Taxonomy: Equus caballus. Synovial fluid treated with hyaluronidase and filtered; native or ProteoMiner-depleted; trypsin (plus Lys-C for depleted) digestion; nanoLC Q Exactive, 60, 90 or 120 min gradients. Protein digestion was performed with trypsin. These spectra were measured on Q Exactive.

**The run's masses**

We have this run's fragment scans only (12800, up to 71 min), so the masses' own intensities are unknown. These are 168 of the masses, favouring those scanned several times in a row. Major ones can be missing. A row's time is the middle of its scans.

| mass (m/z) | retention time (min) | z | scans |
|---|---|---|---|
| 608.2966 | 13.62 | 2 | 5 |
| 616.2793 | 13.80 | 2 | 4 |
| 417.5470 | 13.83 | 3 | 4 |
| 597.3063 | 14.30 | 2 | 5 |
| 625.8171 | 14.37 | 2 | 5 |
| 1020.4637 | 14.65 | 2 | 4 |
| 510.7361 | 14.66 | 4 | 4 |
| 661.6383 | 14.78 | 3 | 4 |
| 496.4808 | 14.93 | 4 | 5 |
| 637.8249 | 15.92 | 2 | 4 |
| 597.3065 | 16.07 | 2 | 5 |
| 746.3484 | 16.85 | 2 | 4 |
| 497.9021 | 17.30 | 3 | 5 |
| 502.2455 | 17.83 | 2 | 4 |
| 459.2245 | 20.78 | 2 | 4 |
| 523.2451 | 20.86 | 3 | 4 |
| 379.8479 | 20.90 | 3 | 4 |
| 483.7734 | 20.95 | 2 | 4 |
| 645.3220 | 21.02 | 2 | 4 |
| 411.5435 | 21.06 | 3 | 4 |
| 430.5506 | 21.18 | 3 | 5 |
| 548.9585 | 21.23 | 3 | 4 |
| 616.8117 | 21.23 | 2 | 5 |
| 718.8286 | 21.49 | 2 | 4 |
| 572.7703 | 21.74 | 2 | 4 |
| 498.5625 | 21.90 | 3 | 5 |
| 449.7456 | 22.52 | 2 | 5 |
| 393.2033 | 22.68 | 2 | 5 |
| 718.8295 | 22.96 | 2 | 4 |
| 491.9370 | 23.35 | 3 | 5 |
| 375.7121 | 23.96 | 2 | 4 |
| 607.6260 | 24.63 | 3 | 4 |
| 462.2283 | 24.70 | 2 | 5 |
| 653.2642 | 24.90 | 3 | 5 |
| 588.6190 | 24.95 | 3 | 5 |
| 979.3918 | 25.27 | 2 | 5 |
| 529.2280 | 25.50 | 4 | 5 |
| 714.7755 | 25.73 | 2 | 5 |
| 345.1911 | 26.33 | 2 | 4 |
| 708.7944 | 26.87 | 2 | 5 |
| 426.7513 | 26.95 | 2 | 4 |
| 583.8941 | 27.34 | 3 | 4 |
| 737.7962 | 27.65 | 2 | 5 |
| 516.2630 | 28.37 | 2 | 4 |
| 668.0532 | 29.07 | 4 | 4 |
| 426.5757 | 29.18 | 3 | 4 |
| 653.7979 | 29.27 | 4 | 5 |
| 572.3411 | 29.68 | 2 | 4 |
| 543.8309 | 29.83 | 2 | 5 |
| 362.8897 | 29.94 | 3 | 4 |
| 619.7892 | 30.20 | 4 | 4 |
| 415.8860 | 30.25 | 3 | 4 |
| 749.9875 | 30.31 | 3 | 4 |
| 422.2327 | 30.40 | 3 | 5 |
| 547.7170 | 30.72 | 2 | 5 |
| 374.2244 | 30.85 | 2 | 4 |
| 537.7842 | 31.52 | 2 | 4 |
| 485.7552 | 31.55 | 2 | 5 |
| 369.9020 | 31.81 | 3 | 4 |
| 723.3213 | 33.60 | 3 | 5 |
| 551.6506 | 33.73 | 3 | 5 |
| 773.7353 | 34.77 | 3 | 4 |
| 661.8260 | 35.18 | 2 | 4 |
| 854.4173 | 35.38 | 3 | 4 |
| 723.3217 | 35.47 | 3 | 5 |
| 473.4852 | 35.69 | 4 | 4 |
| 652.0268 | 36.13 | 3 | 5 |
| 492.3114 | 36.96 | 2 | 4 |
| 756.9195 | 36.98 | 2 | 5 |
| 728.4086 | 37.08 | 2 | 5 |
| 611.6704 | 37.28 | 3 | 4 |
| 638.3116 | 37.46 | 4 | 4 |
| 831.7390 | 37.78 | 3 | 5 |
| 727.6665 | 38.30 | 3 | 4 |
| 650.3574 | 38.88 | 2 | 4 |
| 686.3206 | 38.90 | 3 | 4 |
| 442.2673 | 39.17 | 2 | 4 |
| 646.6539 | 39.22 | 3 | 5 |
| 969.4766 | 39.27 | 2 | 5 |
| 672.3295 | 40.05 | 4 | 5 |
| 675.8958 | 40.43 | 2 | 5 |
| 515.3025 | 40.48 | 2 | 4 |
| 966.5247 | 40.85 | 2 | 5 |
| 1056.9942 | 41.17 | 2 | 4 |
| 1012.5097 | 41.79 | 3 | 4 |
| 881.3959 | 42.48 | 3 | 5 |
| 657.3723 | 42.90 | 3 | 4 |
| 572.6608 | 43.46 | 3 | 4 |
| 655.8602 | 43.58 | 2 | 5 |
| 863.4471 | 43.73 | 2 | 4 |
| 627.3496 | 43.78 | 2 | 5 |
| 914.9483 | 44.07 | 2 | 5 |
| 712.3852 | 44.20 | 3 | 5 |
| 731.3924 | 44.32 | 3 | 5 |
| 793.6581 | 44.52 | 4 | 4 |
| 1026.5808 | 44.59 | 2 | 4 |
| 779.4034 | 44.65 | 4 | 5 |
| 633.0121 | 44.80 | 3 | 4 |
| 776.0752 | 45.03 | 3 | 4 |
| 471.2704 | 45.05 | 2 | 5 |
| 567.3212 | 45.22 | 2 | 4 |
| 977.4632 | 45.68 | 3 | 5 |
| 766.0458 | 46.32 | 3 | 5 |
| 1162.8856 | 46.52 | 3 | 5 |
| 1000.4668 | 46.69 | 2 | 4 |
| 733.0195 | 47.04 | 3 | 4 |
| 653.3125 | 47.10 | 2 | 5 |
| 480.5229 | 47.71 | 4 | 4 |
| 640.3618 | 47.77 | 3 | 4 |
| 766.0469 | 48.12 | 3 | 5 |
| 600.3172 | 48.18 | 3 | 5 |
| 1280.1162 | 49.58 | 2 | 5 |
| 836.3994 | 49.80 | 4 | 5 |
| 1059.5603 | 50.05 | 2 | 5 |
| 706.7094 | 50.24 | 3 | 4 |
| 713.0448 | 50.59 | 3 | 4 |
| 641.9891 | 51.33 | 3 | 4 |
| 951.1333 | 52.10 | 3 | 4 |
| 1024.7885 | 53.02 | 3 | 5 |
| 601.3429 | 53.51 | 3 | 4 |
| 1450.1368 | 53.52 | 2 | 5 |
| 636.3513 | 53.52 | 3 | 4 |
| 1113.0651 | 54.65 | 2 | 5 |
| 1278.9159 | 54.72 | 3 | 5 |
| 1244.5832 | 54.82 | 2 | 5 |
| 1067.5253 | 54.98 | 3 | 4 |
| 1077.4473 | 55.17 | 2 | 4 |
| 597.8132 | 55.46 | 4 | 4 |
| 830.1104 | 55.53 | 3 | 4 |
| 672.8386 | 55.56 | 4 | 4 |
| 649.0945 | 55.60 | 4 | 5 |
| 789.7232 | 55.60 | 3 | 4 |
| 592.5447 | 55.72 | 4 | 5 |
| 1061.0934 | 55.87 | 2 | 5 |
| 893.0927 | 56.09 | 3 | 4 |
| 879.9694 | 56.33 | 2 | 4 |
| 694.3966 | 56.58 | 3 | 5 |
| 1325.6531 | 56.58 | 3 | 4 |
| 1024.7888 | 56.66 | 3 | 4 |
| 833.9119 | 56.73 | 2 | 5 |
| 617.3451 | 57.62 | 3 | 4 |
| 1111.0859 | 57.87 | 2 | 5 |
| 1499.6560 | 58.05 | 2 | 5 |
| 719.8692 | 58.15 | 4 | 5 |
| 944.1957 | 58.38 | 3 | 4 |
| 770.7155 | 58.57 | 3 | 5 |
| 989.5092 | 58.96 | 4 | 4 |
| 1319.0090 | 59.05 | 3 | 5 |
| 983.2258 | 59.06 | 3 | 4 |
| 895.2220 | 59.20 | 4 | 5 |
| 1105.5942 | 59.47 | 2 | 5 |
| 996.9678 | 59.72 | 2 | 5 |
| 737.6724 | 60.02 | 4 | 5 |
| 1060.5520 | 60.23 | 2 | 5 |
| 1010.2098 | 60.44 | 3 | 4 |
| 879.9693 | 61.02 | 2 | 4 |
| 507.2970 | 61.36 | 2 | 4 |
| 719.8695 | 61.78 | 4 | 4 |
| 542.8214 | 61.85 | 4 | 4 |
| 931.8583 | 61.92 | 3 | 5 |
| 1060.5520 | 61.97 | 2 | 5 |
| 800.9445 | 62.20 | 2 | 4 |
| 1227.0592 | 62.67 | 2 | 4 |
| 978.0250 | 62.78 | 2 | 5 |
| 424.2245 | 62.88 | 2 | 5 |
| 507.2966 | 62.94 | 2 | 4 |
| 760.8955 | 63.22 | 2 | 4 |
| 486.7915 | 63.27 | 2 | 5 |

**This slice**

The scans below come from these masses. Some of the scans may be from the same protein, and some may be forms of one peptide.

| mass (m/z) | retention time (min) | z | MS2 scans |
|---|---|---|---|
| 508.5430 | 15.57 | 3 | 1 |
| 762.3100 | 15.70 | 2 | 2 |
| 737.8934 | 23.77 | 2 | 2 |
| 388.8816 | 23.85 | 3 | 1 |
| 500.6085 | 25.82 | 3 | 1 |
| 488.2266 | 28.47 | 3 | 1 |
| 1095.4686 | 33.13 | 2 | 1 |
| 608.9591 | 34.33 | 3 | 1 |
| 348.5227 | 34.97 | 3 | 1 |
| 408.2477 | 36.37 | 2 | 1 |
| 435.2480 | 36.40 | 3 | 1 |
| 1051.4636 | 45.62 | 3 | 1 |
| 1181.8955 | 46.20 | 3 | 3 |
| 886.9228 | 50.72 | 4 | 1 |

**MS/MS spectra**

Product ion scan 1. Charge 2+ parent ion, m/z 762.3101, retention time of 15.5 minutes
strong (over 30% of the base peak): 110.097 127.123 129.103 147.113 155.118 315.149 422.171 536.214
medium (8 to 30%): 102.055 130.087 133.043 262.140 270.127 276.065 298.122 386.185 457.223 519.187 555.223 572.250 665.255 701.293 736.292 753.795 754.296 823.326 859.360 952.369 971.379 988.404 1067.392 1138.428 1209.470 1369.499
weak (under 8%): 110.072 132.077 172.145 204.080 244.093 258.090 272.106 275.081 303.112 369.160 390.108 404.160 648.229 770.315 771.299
Labelled peaks: 147.113 -> y1; 262.140 -> y2; 422.171 -> y3; 536.214 -> y4; 665.255 -> y5; 736.292 -> y6; 823.326 -> y7; 952.369 -> y8; 1067.392 -> y9; 1138.428 -> y10; 1209.470 -> y11; 1369.499 -> y12; 155.118 -> b1; 315.149 -> b2; 386.185 -> b3; 457.223 -> b4; 572.250 -> b5; 701.293 -> b6; 859.360 -> b8; 988.404 -> b9; 129.103 -> y1-H2O; 130.087 -> y1-NH3; 404.160 -> y3-H2O; 519.187 -> y4-NH3; 648.229 -> y5-NH3; 298.122 -> b2-NH3; 369.160 -> b3-NH3; 555.223 -> b5-NH3; 770.315 -> b7-H2O; 771.299 -> b7-NH3; 971.379 -> b9-NH3; 127.123 -> a1; 753.795 -> precursor-NH3 2+; 244.093 -> internal EN; 275.081 -> internal NC[+57.0215]; 276.065 -> internal C[+57.0215]D; 303.112 -> internal C[+57.0215]AA; 390.108 -> internal NC[+57.0215]D; 102.055 -> immonium E; 133.043 -> immonium C(cam); 754.296 -> precursor-NH3 2+ M+1
Putative IDs:
* [+26.0157]-KC[+57.0215]AADESAENC[+57.0215]DK (fairly high)
Protein: Albumin (ALB, P35747)

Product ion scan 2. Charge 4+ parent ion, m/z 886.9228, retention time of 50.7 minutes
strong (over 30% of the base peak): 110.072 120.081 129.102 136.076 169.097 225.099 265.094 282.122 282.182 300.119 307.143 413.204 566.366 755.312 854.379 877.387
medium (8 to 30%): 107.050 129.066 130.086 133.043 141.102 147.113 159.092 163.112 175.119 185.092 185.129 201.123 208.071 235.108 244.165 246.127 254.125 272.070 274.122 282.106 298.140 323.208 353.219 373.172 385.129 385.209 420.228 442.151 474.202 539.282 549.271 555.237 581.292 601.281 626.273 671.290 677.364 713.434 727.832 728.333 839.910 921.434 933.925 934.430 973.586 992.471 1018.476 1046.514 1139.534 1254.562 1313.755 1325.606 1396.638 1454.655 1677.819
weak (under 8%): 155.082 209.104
Labelled peaks: 147.113 -> y1; 307.143 -> y2; 420.228 -> y3; 549.271 -> y4; 677.364 -> y5; 921.434 -> y7; 992.471 -> y8; 1139.534 -> y9; 1254.562 -> y10; 1325.606 -> y11; 1396.638 -> y12; 1677.819 -> y15; 225.099 -> b2; 385.129 -> b3; 728.333 -> b12 2+; 934.430 -> b16 2+; 1018.476 -> b18 2+; 129.102 -> y1-H2O; 130.086 -> y1-NH3; 282.106 -> internal PSD-H2O; 282.182 -> internal LPA; 300.119 -> internal PSD; 353.219 -> internal PALA; 373.172 -> internal EDK; 413.204 -> internal DLPS; 474.202 -> internal C[+57.0215]IAE; 539.282 -> internal PALAAD; 581.292 -> internal PSDLPA; 110.072 -> immonium H; 120.081 -> immonium F; 133.043 -> immonium C(cam)
Putative IDs:
* SHC[+57.0215]IAEVK[+58.0055]EDDLPSDLPALAADFAEDKEIC[+57.0215]K (medium)
Protein: Albumin (ALB, P35747), if the peptide is right

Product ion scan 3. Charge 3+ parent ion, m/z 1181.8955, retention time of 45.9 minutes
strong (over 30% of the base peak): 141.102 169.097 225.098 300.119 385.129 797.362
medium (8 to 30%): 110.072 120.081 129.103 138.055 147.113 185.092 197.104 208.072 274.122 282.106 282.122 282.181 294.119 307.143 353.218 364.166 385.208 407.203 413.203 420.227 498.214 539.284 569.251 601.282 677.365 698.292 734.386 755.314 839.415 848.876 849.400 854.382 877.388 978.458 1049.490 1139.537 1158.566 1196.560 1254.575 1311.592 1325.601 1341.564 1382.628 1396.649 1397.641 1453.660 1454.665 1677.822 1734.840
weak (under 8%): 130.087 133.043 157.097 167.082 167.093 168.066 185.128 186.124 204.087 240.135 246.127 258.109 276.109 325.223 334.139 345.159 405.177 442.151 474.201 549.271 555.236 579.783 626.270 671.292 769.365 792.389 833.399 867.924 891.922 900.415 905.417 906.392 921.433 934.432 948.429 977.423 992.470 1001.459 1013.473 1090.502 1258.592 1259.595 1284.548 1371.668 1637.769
Labelled peaks: 147.113 -> y1; 307.143 -> y2; 420.227 -> y3; 549.271 -> y4; 677.365 -> y5; 792.389 -> y6; 978.458 -> y7; 1049.490 -> y8; 1196.560 -> y9; 1311.592 -> y10; 1382.628 -> y11; 1453.660 -> y12; 1734.840 -> y15; 867.924 -> y15 2+; 225.098 -> b2; 385.129 -> b3; 498.214 -> b4; 569.251 -> b5; 698.292 -> b6; 797.362 -> b7; 1284.548 -> b11; 1397.641 -> b12; 848.876 -> b15 2+; 905.417 -> b16 2+; 129.103 -> y1-H2O; 130.087 -> y1-NH3; 197.104 -> a2; 769.365 -> a7; 258.109 -> internal AAD; 282.181 -> internal LPA; 300.119 -> internal PSD; 334.139 -> internal ADF; 345.159 -> internal C[+57.0215]IA; 353.218 -> internal PALA; 405.177 -> internal FAE[+57.0215]; 413.203 -> internal DLPS; 474.201 -> internal C[+57.0215]IAE; 539.284 -> internal PALAAD; 110.072 -> immonium H; 120.081 -> immonium F; 133.043 -> immonium C(cam); 1454.665 -> y12 M+1
Putative IDs:
* SHC[+57.0215]IAEVKEDDLPSDLPALAADFAE[+57.0215]DKEIC[+57.0215]K (very low)
* SHC[+57.0215]IAEVKEDDLPSDLPALAAD[+57.0215]FAEDKEIC[+57.0215]K (very low)
* SHC[+57.0215]IAEVKEDDLPSDLPALAADFAEDK[+57.0215]EIC[+57.0215]K (very low)
* SHC[+57.0215]IAEVKEDDLPSDLPALAADFAED[+57.0215]KEIC[+57.0215]K (very low)
Protein: Albumin (ALB, P35747), if the peptide is right

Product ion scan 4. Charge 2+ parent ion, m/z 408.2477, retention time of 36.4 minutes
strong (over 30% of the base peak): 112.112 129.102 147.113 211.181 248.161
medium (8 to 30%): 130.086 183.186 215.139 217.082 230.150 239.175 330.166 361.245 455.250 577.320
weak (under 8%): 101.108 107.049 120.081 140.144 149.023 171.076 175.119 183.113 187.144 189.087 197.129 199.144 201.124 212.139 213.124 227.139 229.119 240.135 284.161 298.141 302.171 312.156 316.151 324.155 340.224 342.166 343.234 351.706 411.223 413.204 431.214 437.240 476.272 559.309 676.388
Labelled peaks: 147.113 -> y1; 248.161 -> y2; 361.245 -> y3; 476.272 -> y4; 577.320 -> y5; 676.388 -> y6; 239.175 -> b2; 340.224 -> b3; 455.250 -> b4; 129.102 -> y1-H2O; 130.086 -> y1-NH3; 230.150 -> y2-H2O; 343.234 -> y3-H2O; 559.309 -> y5-H2O; 437.240 -> b4-H2O; 112.112 -> a1; 211.181 -> a2; 183.113 -> internal VT-H2O; 187.144 -> internal LT-CO; 189.087 -> internal TD-CO; 197.129 -> internal LT-H2O; 201.124 -> internal VT; 215.139 -> internal LT; 217.082 -> internal TD; 229.119 -> internal DL; 298.141 -> internal VTD-H2O; 312.156 -> internal TDL-H2O; 316.151 -> internal VTD; 330.166 -> internal TDL; 431.214 -> internal TDLT; 101.108 -> immonium K
Putative IDs:
* [+26.0157]-IVTDLTK (low)
* [+26.0157]-LVTDLTK (low)
Protein: Albumin (ALB, P35747)

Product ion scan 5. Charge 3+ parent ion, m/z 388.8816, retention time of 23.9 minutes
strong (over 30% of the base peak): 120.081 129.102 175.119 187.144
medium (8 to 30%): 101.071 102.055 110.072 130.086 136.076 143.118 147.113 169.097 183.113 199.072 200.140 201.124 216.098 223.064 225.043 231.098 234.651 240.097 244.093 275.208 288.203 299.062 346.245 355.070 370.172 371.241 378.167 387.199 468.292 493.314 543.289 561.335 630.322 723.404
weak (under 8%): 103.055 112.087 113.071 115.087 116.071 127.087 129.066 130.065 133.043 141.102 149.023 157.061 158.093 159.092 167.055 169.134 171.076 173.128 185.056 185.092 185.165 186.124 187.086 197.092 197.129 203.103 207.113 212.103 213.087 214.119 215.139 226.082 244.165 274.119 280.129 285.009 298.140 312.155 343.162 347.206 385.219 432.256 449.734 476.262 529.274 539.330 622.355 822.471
Labelled peaks: 147.113 -> y1; 275.208 -> y2; 346.245 -> y3; 493.314 -> y4; 622.355 -> y5; 723.404 -> y6; 822.471 -> y7; 476.262 -> y8 2+; 214.119 -> b2; 343.162 -> b3; 129.102 -> y1-H2O; 130.086 -> y1-NH3; 197.092 -> b2-NH3; 186.124 -> a2; 347.206 -> internal FAK; 378.167 -> internal TEF; 102.055 -> immonium E; 120.081 -> immonium F
Putative IDs:
* VNEVTEFAKK (high)
Protein: Albumin (ALB, P35747)

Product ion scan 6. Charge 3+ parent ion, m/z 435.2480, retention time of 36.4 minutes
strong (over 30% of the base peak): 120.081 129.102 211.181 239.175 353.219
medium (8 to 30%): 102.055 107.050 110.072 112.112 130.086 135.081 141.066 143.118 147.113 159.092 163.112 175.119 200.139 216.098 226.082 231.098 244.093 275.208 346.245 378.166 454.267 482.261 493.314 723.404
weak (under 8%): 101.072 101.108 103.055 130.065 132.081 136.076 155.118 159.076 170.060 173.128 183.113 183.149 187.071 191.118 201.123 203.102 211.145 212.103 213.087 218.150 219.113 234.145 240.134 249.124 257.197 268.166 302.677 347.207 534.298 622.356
Compared with scan 5, this peptide measures about 139.10 Da heavier. The peaks in common include that scan's y1, y2, y3, y4, y5 and y6. Shifted by that mass: scan 5's b2 to 353.219 (b3 here), b3 to 482.261 (b4 here).
Labelled peaks: 147.113 -> y1; 275.208 -> y2; 346.245 -> y3; 493.314 -> y4; 622.356 -> y5; 723.404 -> y6; 239.175 -> b2; 353.219 -> b3; 482.261 -> b4; 129.102 -> y1-H2O; 130.086 -> y1-NH3; 257.197 -> y2-H2O; 302.677 -> y5-H2O 2+; 112.112 -> a1; 211.181 -> a2; 454.267 -> a4; 173.128 -> internal VT-CO; 183.113 -> internal VT-H2O; 191.118 -> internal FA-CO; 200.139 -> internal AK; 201.123 -> internal VT; 203.102 -> internal TE-CO; 213.087 -> internal TE-H2O; 216.098 -> internal NE-CO; 219.113 -> internal FA; 226.082 -> internal NE-H2O; 231.098 -> internal TE; 244.093 -> internal NE; 347.207 -> internal FAK; 378.166 -> internal TEF; 101.108 -> immonium K; 102.055 -> immonium E; 120.081 -> immonium F
Putative IDs:
* [+26.0157]-LVNEVTEFAKK (fairly high)
Protein: Albumin (ALB, P35747)

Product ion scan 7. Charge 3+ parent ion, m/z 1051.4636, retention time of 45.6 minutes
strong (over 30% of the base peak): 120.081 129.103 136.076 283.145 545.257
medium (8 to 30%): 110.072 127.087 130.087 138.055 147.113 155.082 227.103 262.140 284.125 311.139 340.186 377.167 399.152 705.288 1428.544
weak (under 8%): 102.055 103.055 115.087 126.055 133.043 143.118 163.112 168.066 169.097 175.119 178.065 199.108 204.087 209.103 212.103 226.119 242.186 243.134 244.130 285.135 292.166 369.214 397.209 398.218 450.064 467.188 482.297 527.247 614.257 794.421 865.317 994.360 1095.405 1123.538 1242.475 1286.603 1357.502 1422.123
Labelled peaks: 147.113 -> y1; 262.140 -> y2; 377.167 -> y3; 545.257 -> y5; 705.288 -> y6; 865.317 -> y7; 994.360 -> y8; 1095.405 -> y9; 1242.475 -> y10; 1357.502 -> y11; 1428.544 -> y12; 311.139 -> b2; 129.103 -> y1-H2O; 130.087 -> y1-NH3; 244.130 -> y2-H2O; 527.247 -> y5-H2O; 283.145 -> a2; 127.087 -> internal GP-CO; 155.082 -> internal GP; 169.097 -> internal PA; 199.108 -> internal PE-CO; 209.103 -> internal HA; 227.103 -> internal PE; 243.134 -> internal EL; 284.125 -> internal GPE; 285.135 -> internal FH; 292.166 -> internal YK; 340.186 -> internal PEL; 397.209 -> internal GPEL; 398.218 -> internal LFH; 399.152 -> internal PADD; 467.188 -> internal HAEE; 102.055 -> immonium E; 110.072 -> immonium H; 120.081 -> immonium F; 133.043 -> immonium C(cam); 136.076 -> immonium Y
Putative IDs:
* FYGPELLFHAEEYKADFTEC[+57.0215]C[+57.0215]PADDK (fairly high)
Protein: Albumin (ALB, P35747)

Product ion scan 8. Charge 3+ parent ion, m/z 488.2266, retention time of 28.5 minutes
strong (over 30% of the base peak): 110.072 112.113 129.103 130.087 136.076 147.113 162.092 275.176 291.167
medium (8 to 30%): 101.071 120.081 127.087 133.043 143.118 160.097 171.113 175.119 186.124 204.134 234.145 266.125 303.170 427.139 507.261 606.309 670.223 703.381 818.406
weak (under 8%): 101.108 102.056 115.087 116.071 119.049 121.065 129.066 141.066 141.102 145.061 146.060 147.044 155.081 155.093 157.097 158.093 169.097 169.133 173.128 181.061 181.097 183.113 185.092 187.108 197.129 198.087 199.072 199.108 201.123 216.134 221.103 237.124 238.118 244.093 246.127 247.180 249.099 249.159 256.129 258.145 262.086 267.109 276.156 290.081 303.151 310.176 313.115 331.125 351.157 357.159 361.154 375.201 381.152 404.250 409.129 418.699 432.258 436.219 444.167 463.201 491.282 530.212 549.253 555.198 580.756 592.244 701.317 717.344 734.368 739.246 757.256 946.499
Labelled peaks: 147.113 -> y1; 204.134 -> y2; 291.167 -> y3; 404.250 -> y4; 491.282 -> y5; 606.309 -> y6; 734.368 -> y7; 436.219 -> y8 2+; 580.756 -> y10 2+; 303.170 -> b2; 463.201 -> b3; 592.244 -> b4; 530.212 -> b8 2+; 129.103 -> y1-H2O; 130.087 -> y1-NH3; 186.124 -> y2-H2O; 187.108 -> y2-NH3; 717.344 -> y7-NH3; 162.092 -> a1; 275.176 -> a2; 145.061 -> internal SG; 173.128 -> internal SI-CO; 183.113 -> internal SI-H2O; 201.123 -> internal SI; 244.093 -> internal QD; 249.099 -> internal EH-H2O; 258.145 -> internal ISG; 262.086 -> internal C[+57.0215]E-CO; 266.125 -> internal HQ; 267.109 -> internal EH; 290.081 -> internal C[+57.0215]E; 313.115 -> internal QDS-H2O; 331.125 -> internal QDS; 381.152 -> internal HQD; 409.129 -> internal C[+57.0215]EH-H2O; 427.139 -> internal C[+57.0215]EH; 555.198 -> internal C[+57.0215]EHQ; 101.071 -> immonium Q; 101.108 -> immonium K; 102.056 -> immonium E; 110.072 -> immonium H; 133.043 -> immonium C(cam); 136.076 -> immonium Y
Putative IDs:
* [+26.0157]-YIC[+57.0215]EHQDSISGK (fairly high)
Protein: Albumin (ALB, P35747)

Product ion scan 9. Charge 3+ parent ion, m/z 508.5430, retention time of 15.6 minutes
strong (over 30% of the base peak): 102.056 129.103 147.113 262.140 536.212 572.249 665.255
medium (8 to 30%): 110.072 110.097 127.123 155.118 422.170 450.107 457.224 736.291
Same neutral mass as scan 1, at another charge and at about the same time. Recurring here: that scan's b4, b5, y1, y2, y3, y4, y5 and y6.
Labelled peaks: 147.113 -> y1; 262.140 -> y2; 422.170 -> y3; 536.212 -> y4; 665.255 -> y5; 736.291 -> y6; 155.118 -> b1; 457.224 -> b4; 572.249 -> b5; 129.103 -> y1-H2O; 127.123 -> a1; 102.056 -> immonium E
Putative IDs:
* [+26.0157]-KC[+57.0215]AADESAENC[+57.0215]DK (fairly high)
Protein: Albumin (ALB, P35747)

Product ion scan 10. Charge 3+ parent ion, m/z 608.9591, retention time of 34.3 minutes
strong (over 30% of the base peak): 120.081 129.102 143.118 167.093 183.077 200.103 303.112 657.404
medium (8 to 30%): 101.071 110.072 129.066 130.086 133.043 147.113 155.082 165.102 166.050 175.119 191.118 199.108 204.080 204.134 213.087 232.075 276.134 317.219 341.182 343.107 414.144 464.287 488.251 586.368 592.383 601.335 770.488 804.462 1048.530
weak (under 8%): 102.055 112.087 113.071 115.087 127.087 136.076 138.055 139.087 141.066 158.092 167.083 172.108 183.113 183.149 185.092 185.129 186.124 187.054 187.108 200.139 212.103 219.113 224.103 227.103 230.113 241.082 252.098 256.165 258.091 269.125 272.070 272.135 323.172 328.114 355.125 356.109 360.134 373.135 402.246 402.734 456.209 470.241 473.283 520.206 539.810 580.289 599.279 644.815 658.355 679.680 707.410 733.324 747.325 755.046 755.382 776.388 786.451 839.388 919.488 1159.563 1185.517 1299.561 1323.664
Labelled peaks: 147.113 -> y1; 204.134 -> y2; 317.219 -> y3; 464.287 -> y4; 592.383 -> y5; 707.410 -> y6; 804.462 -> y7; 402.734 -> y7 2+; 919.488 -> y8; 1048.530 -> y9; 1323.664 -> y11; 200.103 -> b2; 360.134 -> b3; 129.102 -> y1-H2O; 130.086 -> y1-NH3; 186.124 -> y2-H2O; 187.108 -> y2-NH3; 786.451 -> y7-H2O; 1159.563 -> y10-NH3; 580.289 -> y10-NH3 2+; 183.077 -> b2-NH3; 343.107 -> b3-NH3; 414.144 -> b4-NH3; 172.108 -> a2; 303.112 -> internal C[+57.0215]AA; 328.114 -> internal DPD; 341.182 -> internal PDK; 355.125 -> internal QED-H2O; 373.135 -> internal QED; 456.209 -> internal DPDK; 488.251 -> internal PDKF; 520.206 -> internal FQED; 601.335 -> internal PDKFL; 658.355 -> internal PDKFLG; 101.071 -> immonium Q; 102.055 -> immonium E; 120.081 -> immonium F; 133.043 -> immonium C(cam)
Putative IDs:
* AQC[+57.0215]AAFQEDPDKFLGK (high)
Protein: Albumin (ALB, P35747)

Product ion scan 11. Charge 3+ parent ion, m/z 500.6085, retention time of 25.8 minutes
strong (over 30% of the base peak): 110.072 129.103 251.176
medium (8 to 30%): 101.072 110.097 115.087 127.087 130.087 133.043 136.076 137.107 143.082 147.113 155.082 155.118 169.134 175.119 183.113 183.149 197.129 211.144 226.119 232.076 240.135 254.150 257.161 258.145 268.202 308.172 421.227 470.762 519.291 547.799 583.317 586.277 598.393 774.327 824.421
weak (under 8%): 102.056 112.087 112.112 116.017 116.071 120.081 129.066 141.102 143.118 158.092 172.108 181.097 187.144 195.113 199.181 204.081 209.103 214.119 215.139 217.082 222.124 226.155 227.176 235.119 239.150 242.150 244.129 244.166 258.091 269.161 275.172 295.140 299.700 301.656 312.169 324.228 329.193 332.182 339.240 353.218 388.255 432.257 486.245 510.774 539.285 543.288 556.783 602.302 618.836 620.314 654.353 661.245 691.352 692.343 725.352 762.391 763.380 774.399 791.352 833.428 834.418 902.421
Labelled peaks: 147.113 -> y1; 275.172 -> y2; 388.255 -> y3; 251.176 -> y4 2+; 598.393 -> y5; 299.700 -> y5 2+; 268.202 -> b2; 339.240 -> b3; 774.327 -> b6; 902.421 -> b7; 556.783 -> b9 2+; 129.103 -> y1-H2O; 130.087 -> y1-NH3; 257.161 -> y2-H2O; 258.145 -> y2-NH3; 112.112 -> a1; 101.072 -> immonium Q; 133.043 -> immonium C(cam)
Putative IDs:
* [+26.0157]-LKAC[+57.0215]C[+57.0215]DKPLLQK (fairly high)
Protein: Albumin (ALB, P35747)

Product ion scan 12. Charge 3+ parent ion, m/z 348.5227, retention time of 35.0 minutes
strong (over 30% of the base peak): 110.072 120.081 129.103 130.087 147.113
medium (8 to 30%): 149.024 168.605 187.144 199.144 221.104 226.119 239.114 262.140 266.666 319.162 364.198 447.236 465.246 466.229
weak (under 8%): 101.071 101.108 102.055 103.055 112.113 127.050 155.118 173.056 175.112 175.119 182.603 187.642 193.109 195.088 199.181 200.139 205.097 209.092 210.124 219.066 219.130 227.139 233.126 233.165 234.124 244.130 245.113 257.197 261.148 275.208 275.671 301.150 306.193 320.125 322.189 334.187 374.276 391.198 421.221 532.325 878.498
Labelled peaks: 147.113 -> y1; 262.140 -> y2; 319.162 -> y3; 466.229 -> y4; 227.139 -> b2; 364.198 -> b3; 182.603 -> b3 2+; 465.246 -> b4; 233.126 -> b4 2+; 129.103 -> y1-H2O; 130.087 -> y1-NH3; 244.130 -> y2-H2O; 245.113 -> y2-NH3; 301.150 -> y3-H2O; 447.236 -> b4-H2O; 199.144 -> a2; 173.056 -> internal GD; 205.097 -> internal FG; 221.104 -> internal HT-H2O; 239.114 -> internal HT; 320.125 -> internal FGD; 101.108 -> immonium K; 110.072 -> immonium H; 120.081 -> immonium F
Putative IDs:
* [+26.0157]-SLHTLFGDK (fairly high)
Protein: Albumin (ALB, P35747)

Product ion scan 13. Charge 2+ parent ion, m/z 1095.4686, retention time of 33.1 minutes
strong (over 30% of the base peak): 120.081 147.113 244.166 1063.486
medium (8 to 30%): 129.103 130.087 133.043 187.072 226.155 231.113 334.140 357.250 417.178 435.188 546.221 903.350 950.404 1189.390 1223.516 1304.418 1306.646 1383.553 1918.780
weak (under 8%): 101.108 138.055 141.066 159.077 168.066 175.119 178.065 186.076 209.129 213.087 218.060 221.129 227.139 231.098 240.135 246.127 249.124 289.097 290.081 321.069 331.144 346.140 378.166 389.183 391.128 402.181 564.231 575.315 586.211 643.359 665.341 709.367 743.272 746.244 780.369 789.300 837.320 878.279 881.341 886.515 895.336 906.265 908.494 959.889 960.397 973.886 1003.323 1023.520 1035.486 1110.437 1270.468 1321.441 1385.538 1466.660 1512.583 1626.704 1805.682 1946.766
Labelled peaks: 147.113 -> y1; 244.166 -> y2; 357.250 -> y3; 886.515 -> y8; 187.072 -> b2; 334.140 -> b3; 435.188 -> b4; 586.211 -> b5; 746.244 -> b6; 906.265 -> b7; 1003.323 -> b8; 1189.390 -> b10; 1304.418 -> b11; 1946.766 -> b17; 973.886 -> b17 2+; 129.103 -> y1-H2O; 130.087 -> y1-NH3; 226.155 -> y2-H2O; 227.139 -> y2-NH3; 417.178 -> b4-H2O; 743.272 -> b13-H2O 2+; 159.077 -> a2; 878.279 -> a7; 1918.780 -> a17; 218.060 -> internal GC[+57.0215]; 221.129 -> internal FT-CO; 231.113 -> internal FT-H2O; 249.124 -> internal FT; 289.097 -> internal AGC[+57.0215]; 321.069 -> internal C[+57.0215]C[+57.0215]; 331.144 -> internal GC[+57.0215]L; 402.181 -> internal AGC[+57.0215]L; 101.108 -> immonium K; 120.081 -> immonium F; 133.043 -> immonium C(cam)
Putative IDs:
* ADFTEC[+57.0215]C[+57.0215]PADDKAGC[+57.0215]LIPK with a sodium ion in place of a proton (+21.982 Da); the site is not settled (fairly high)
Protein: a variant or close relative of Albumin (ALB, P35747)

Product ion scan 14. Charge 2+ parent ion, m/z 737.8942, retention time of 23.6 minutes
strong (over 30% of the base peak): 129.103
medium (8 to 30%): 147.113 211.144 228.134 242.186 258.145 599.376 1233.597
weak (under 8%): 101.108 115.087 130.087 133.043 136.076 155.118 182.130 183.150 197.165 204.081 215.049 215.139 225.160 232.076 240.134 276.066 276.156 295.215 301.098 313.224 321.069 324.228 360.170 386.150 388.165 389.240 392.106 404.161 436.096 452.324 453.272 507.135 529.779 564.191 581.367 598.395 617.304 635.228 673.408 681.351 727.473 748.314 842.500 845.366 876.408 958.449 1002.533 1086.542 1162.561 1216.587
Labelled peaks: 147.113 -> y1; 276.156 -> y2; 389.240 -> y3; 599.376 -> y5; 727.473 -> y6; 842.500 -> y7; 1002.533 -> y8; 1162.561 -> y9; 1233.597 -> y10; 617.304 -> y10 2+; 681.351 -> y11 2+; 242.186 -> b2; 313.224 -> b3; 748.314 -> b6; 876.408 -> b7; 1086.542 -> b9; 129.103 -> y1-H2O; 130.087 -> y1-NH3; 258.145 -> y2-H2O; 225.160 -> b2-NH3; 295.215 -> b3-H2O; 324.228 -> internal PLL; 360.170 -> internal KAC[+57.0215]; 392.106 -> internal AC[+57.0215]C[+57.0215]; 404.161 -> internal C[+57.0215]DK; 436.096 -> internal C[+57.0215]C[+57.0215]D; 452.324 -> internal KPLL; 453.272 -> internal PLLQ[+0.9840]; 507.135 -> internal AC[+57.0215]C[+57.0215]D; 564.191 -> internal C[+57.0215]C[+57.0215]DK; 101.108 -> immonium K; 133.043 -> immonium C(cam)
Putative IDs:
* LKAC[+57.0215]C[+57.0215]DKPLLQ[+0.9840]K (high)
Protein: Albumin (ALB, P35747)

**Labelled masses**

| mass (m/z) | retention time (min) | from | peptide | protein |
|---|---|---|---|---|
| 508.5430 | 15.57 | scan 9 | [+26.0157]-KC[+57.0215]AADESAENC[+57.0215]DK | ALB |
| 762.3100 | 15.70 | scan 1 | [+26.0157]-KC[+57.0215]AADESAENC[+57.0215]DK | ALB |
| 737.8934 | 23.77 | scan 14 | LKAC[+57.0215]C[+57.0215]DKPLLQ[+0.9840]K | ALB |
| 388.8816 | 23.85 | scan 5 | VNEVTEFAKK | ALB |
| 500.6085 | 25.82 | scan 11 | [+26.0157]-LKAC[+57.0215]C[+57.0215]DKPLLQK | ALB |
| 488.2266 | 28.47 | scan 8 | [+26.0157]-YIC[+57.0215]EHQDSISGK | ALB |
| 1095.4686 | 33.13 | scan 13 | ADFTEC[+57.0215]C[+57.0215]PADDKAGC[+57.0215]LIPK, carrying a sodium ion in place of a proton (+21.982 Da) at an undetermined site | a variant or close relative of ALB |
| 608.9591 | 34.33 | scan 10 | AQC[+57.0215]AAFQEDPDKFLGK | ALB |
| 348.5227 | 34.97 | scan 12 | [+26.0157]-SLHTLFGDK | ALB |
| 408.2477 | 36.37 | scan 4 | [+26.0157]-IVTDLTK (I or L uncertain) | ALB |
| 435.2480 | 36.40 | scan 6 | [+26.0157]-LVNEVTEFAKK | ALB |
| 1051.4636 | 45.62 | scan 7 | FYGPELLFHAEEYKADFTEC[+57.0215]C[+57.0215]PADDK | ALB |
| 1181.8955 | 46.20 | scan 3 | SHC[+57.0215]IAEVKEDDLPSDLPALAADFAE[+57.0215]DKEIC[+57.0215]K (only a guess) | ALB, if the peptide is right |
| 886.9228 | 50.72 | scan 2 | SHC[+57.0215]IAEVK[+58.0055]EDDLPSDLPALAADFAEDKEIC[+57.0215]K (uncertain) | ALB, if the peptide is right |

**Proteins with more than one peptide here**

- Scans 1, 4, 5, 6, 7, 8, 9, 10, 11, 12, 13 and 14: 10 peptides of Albumin (ALB, P35747) or of its close relatives. Scans 2 and 3 may belong here too.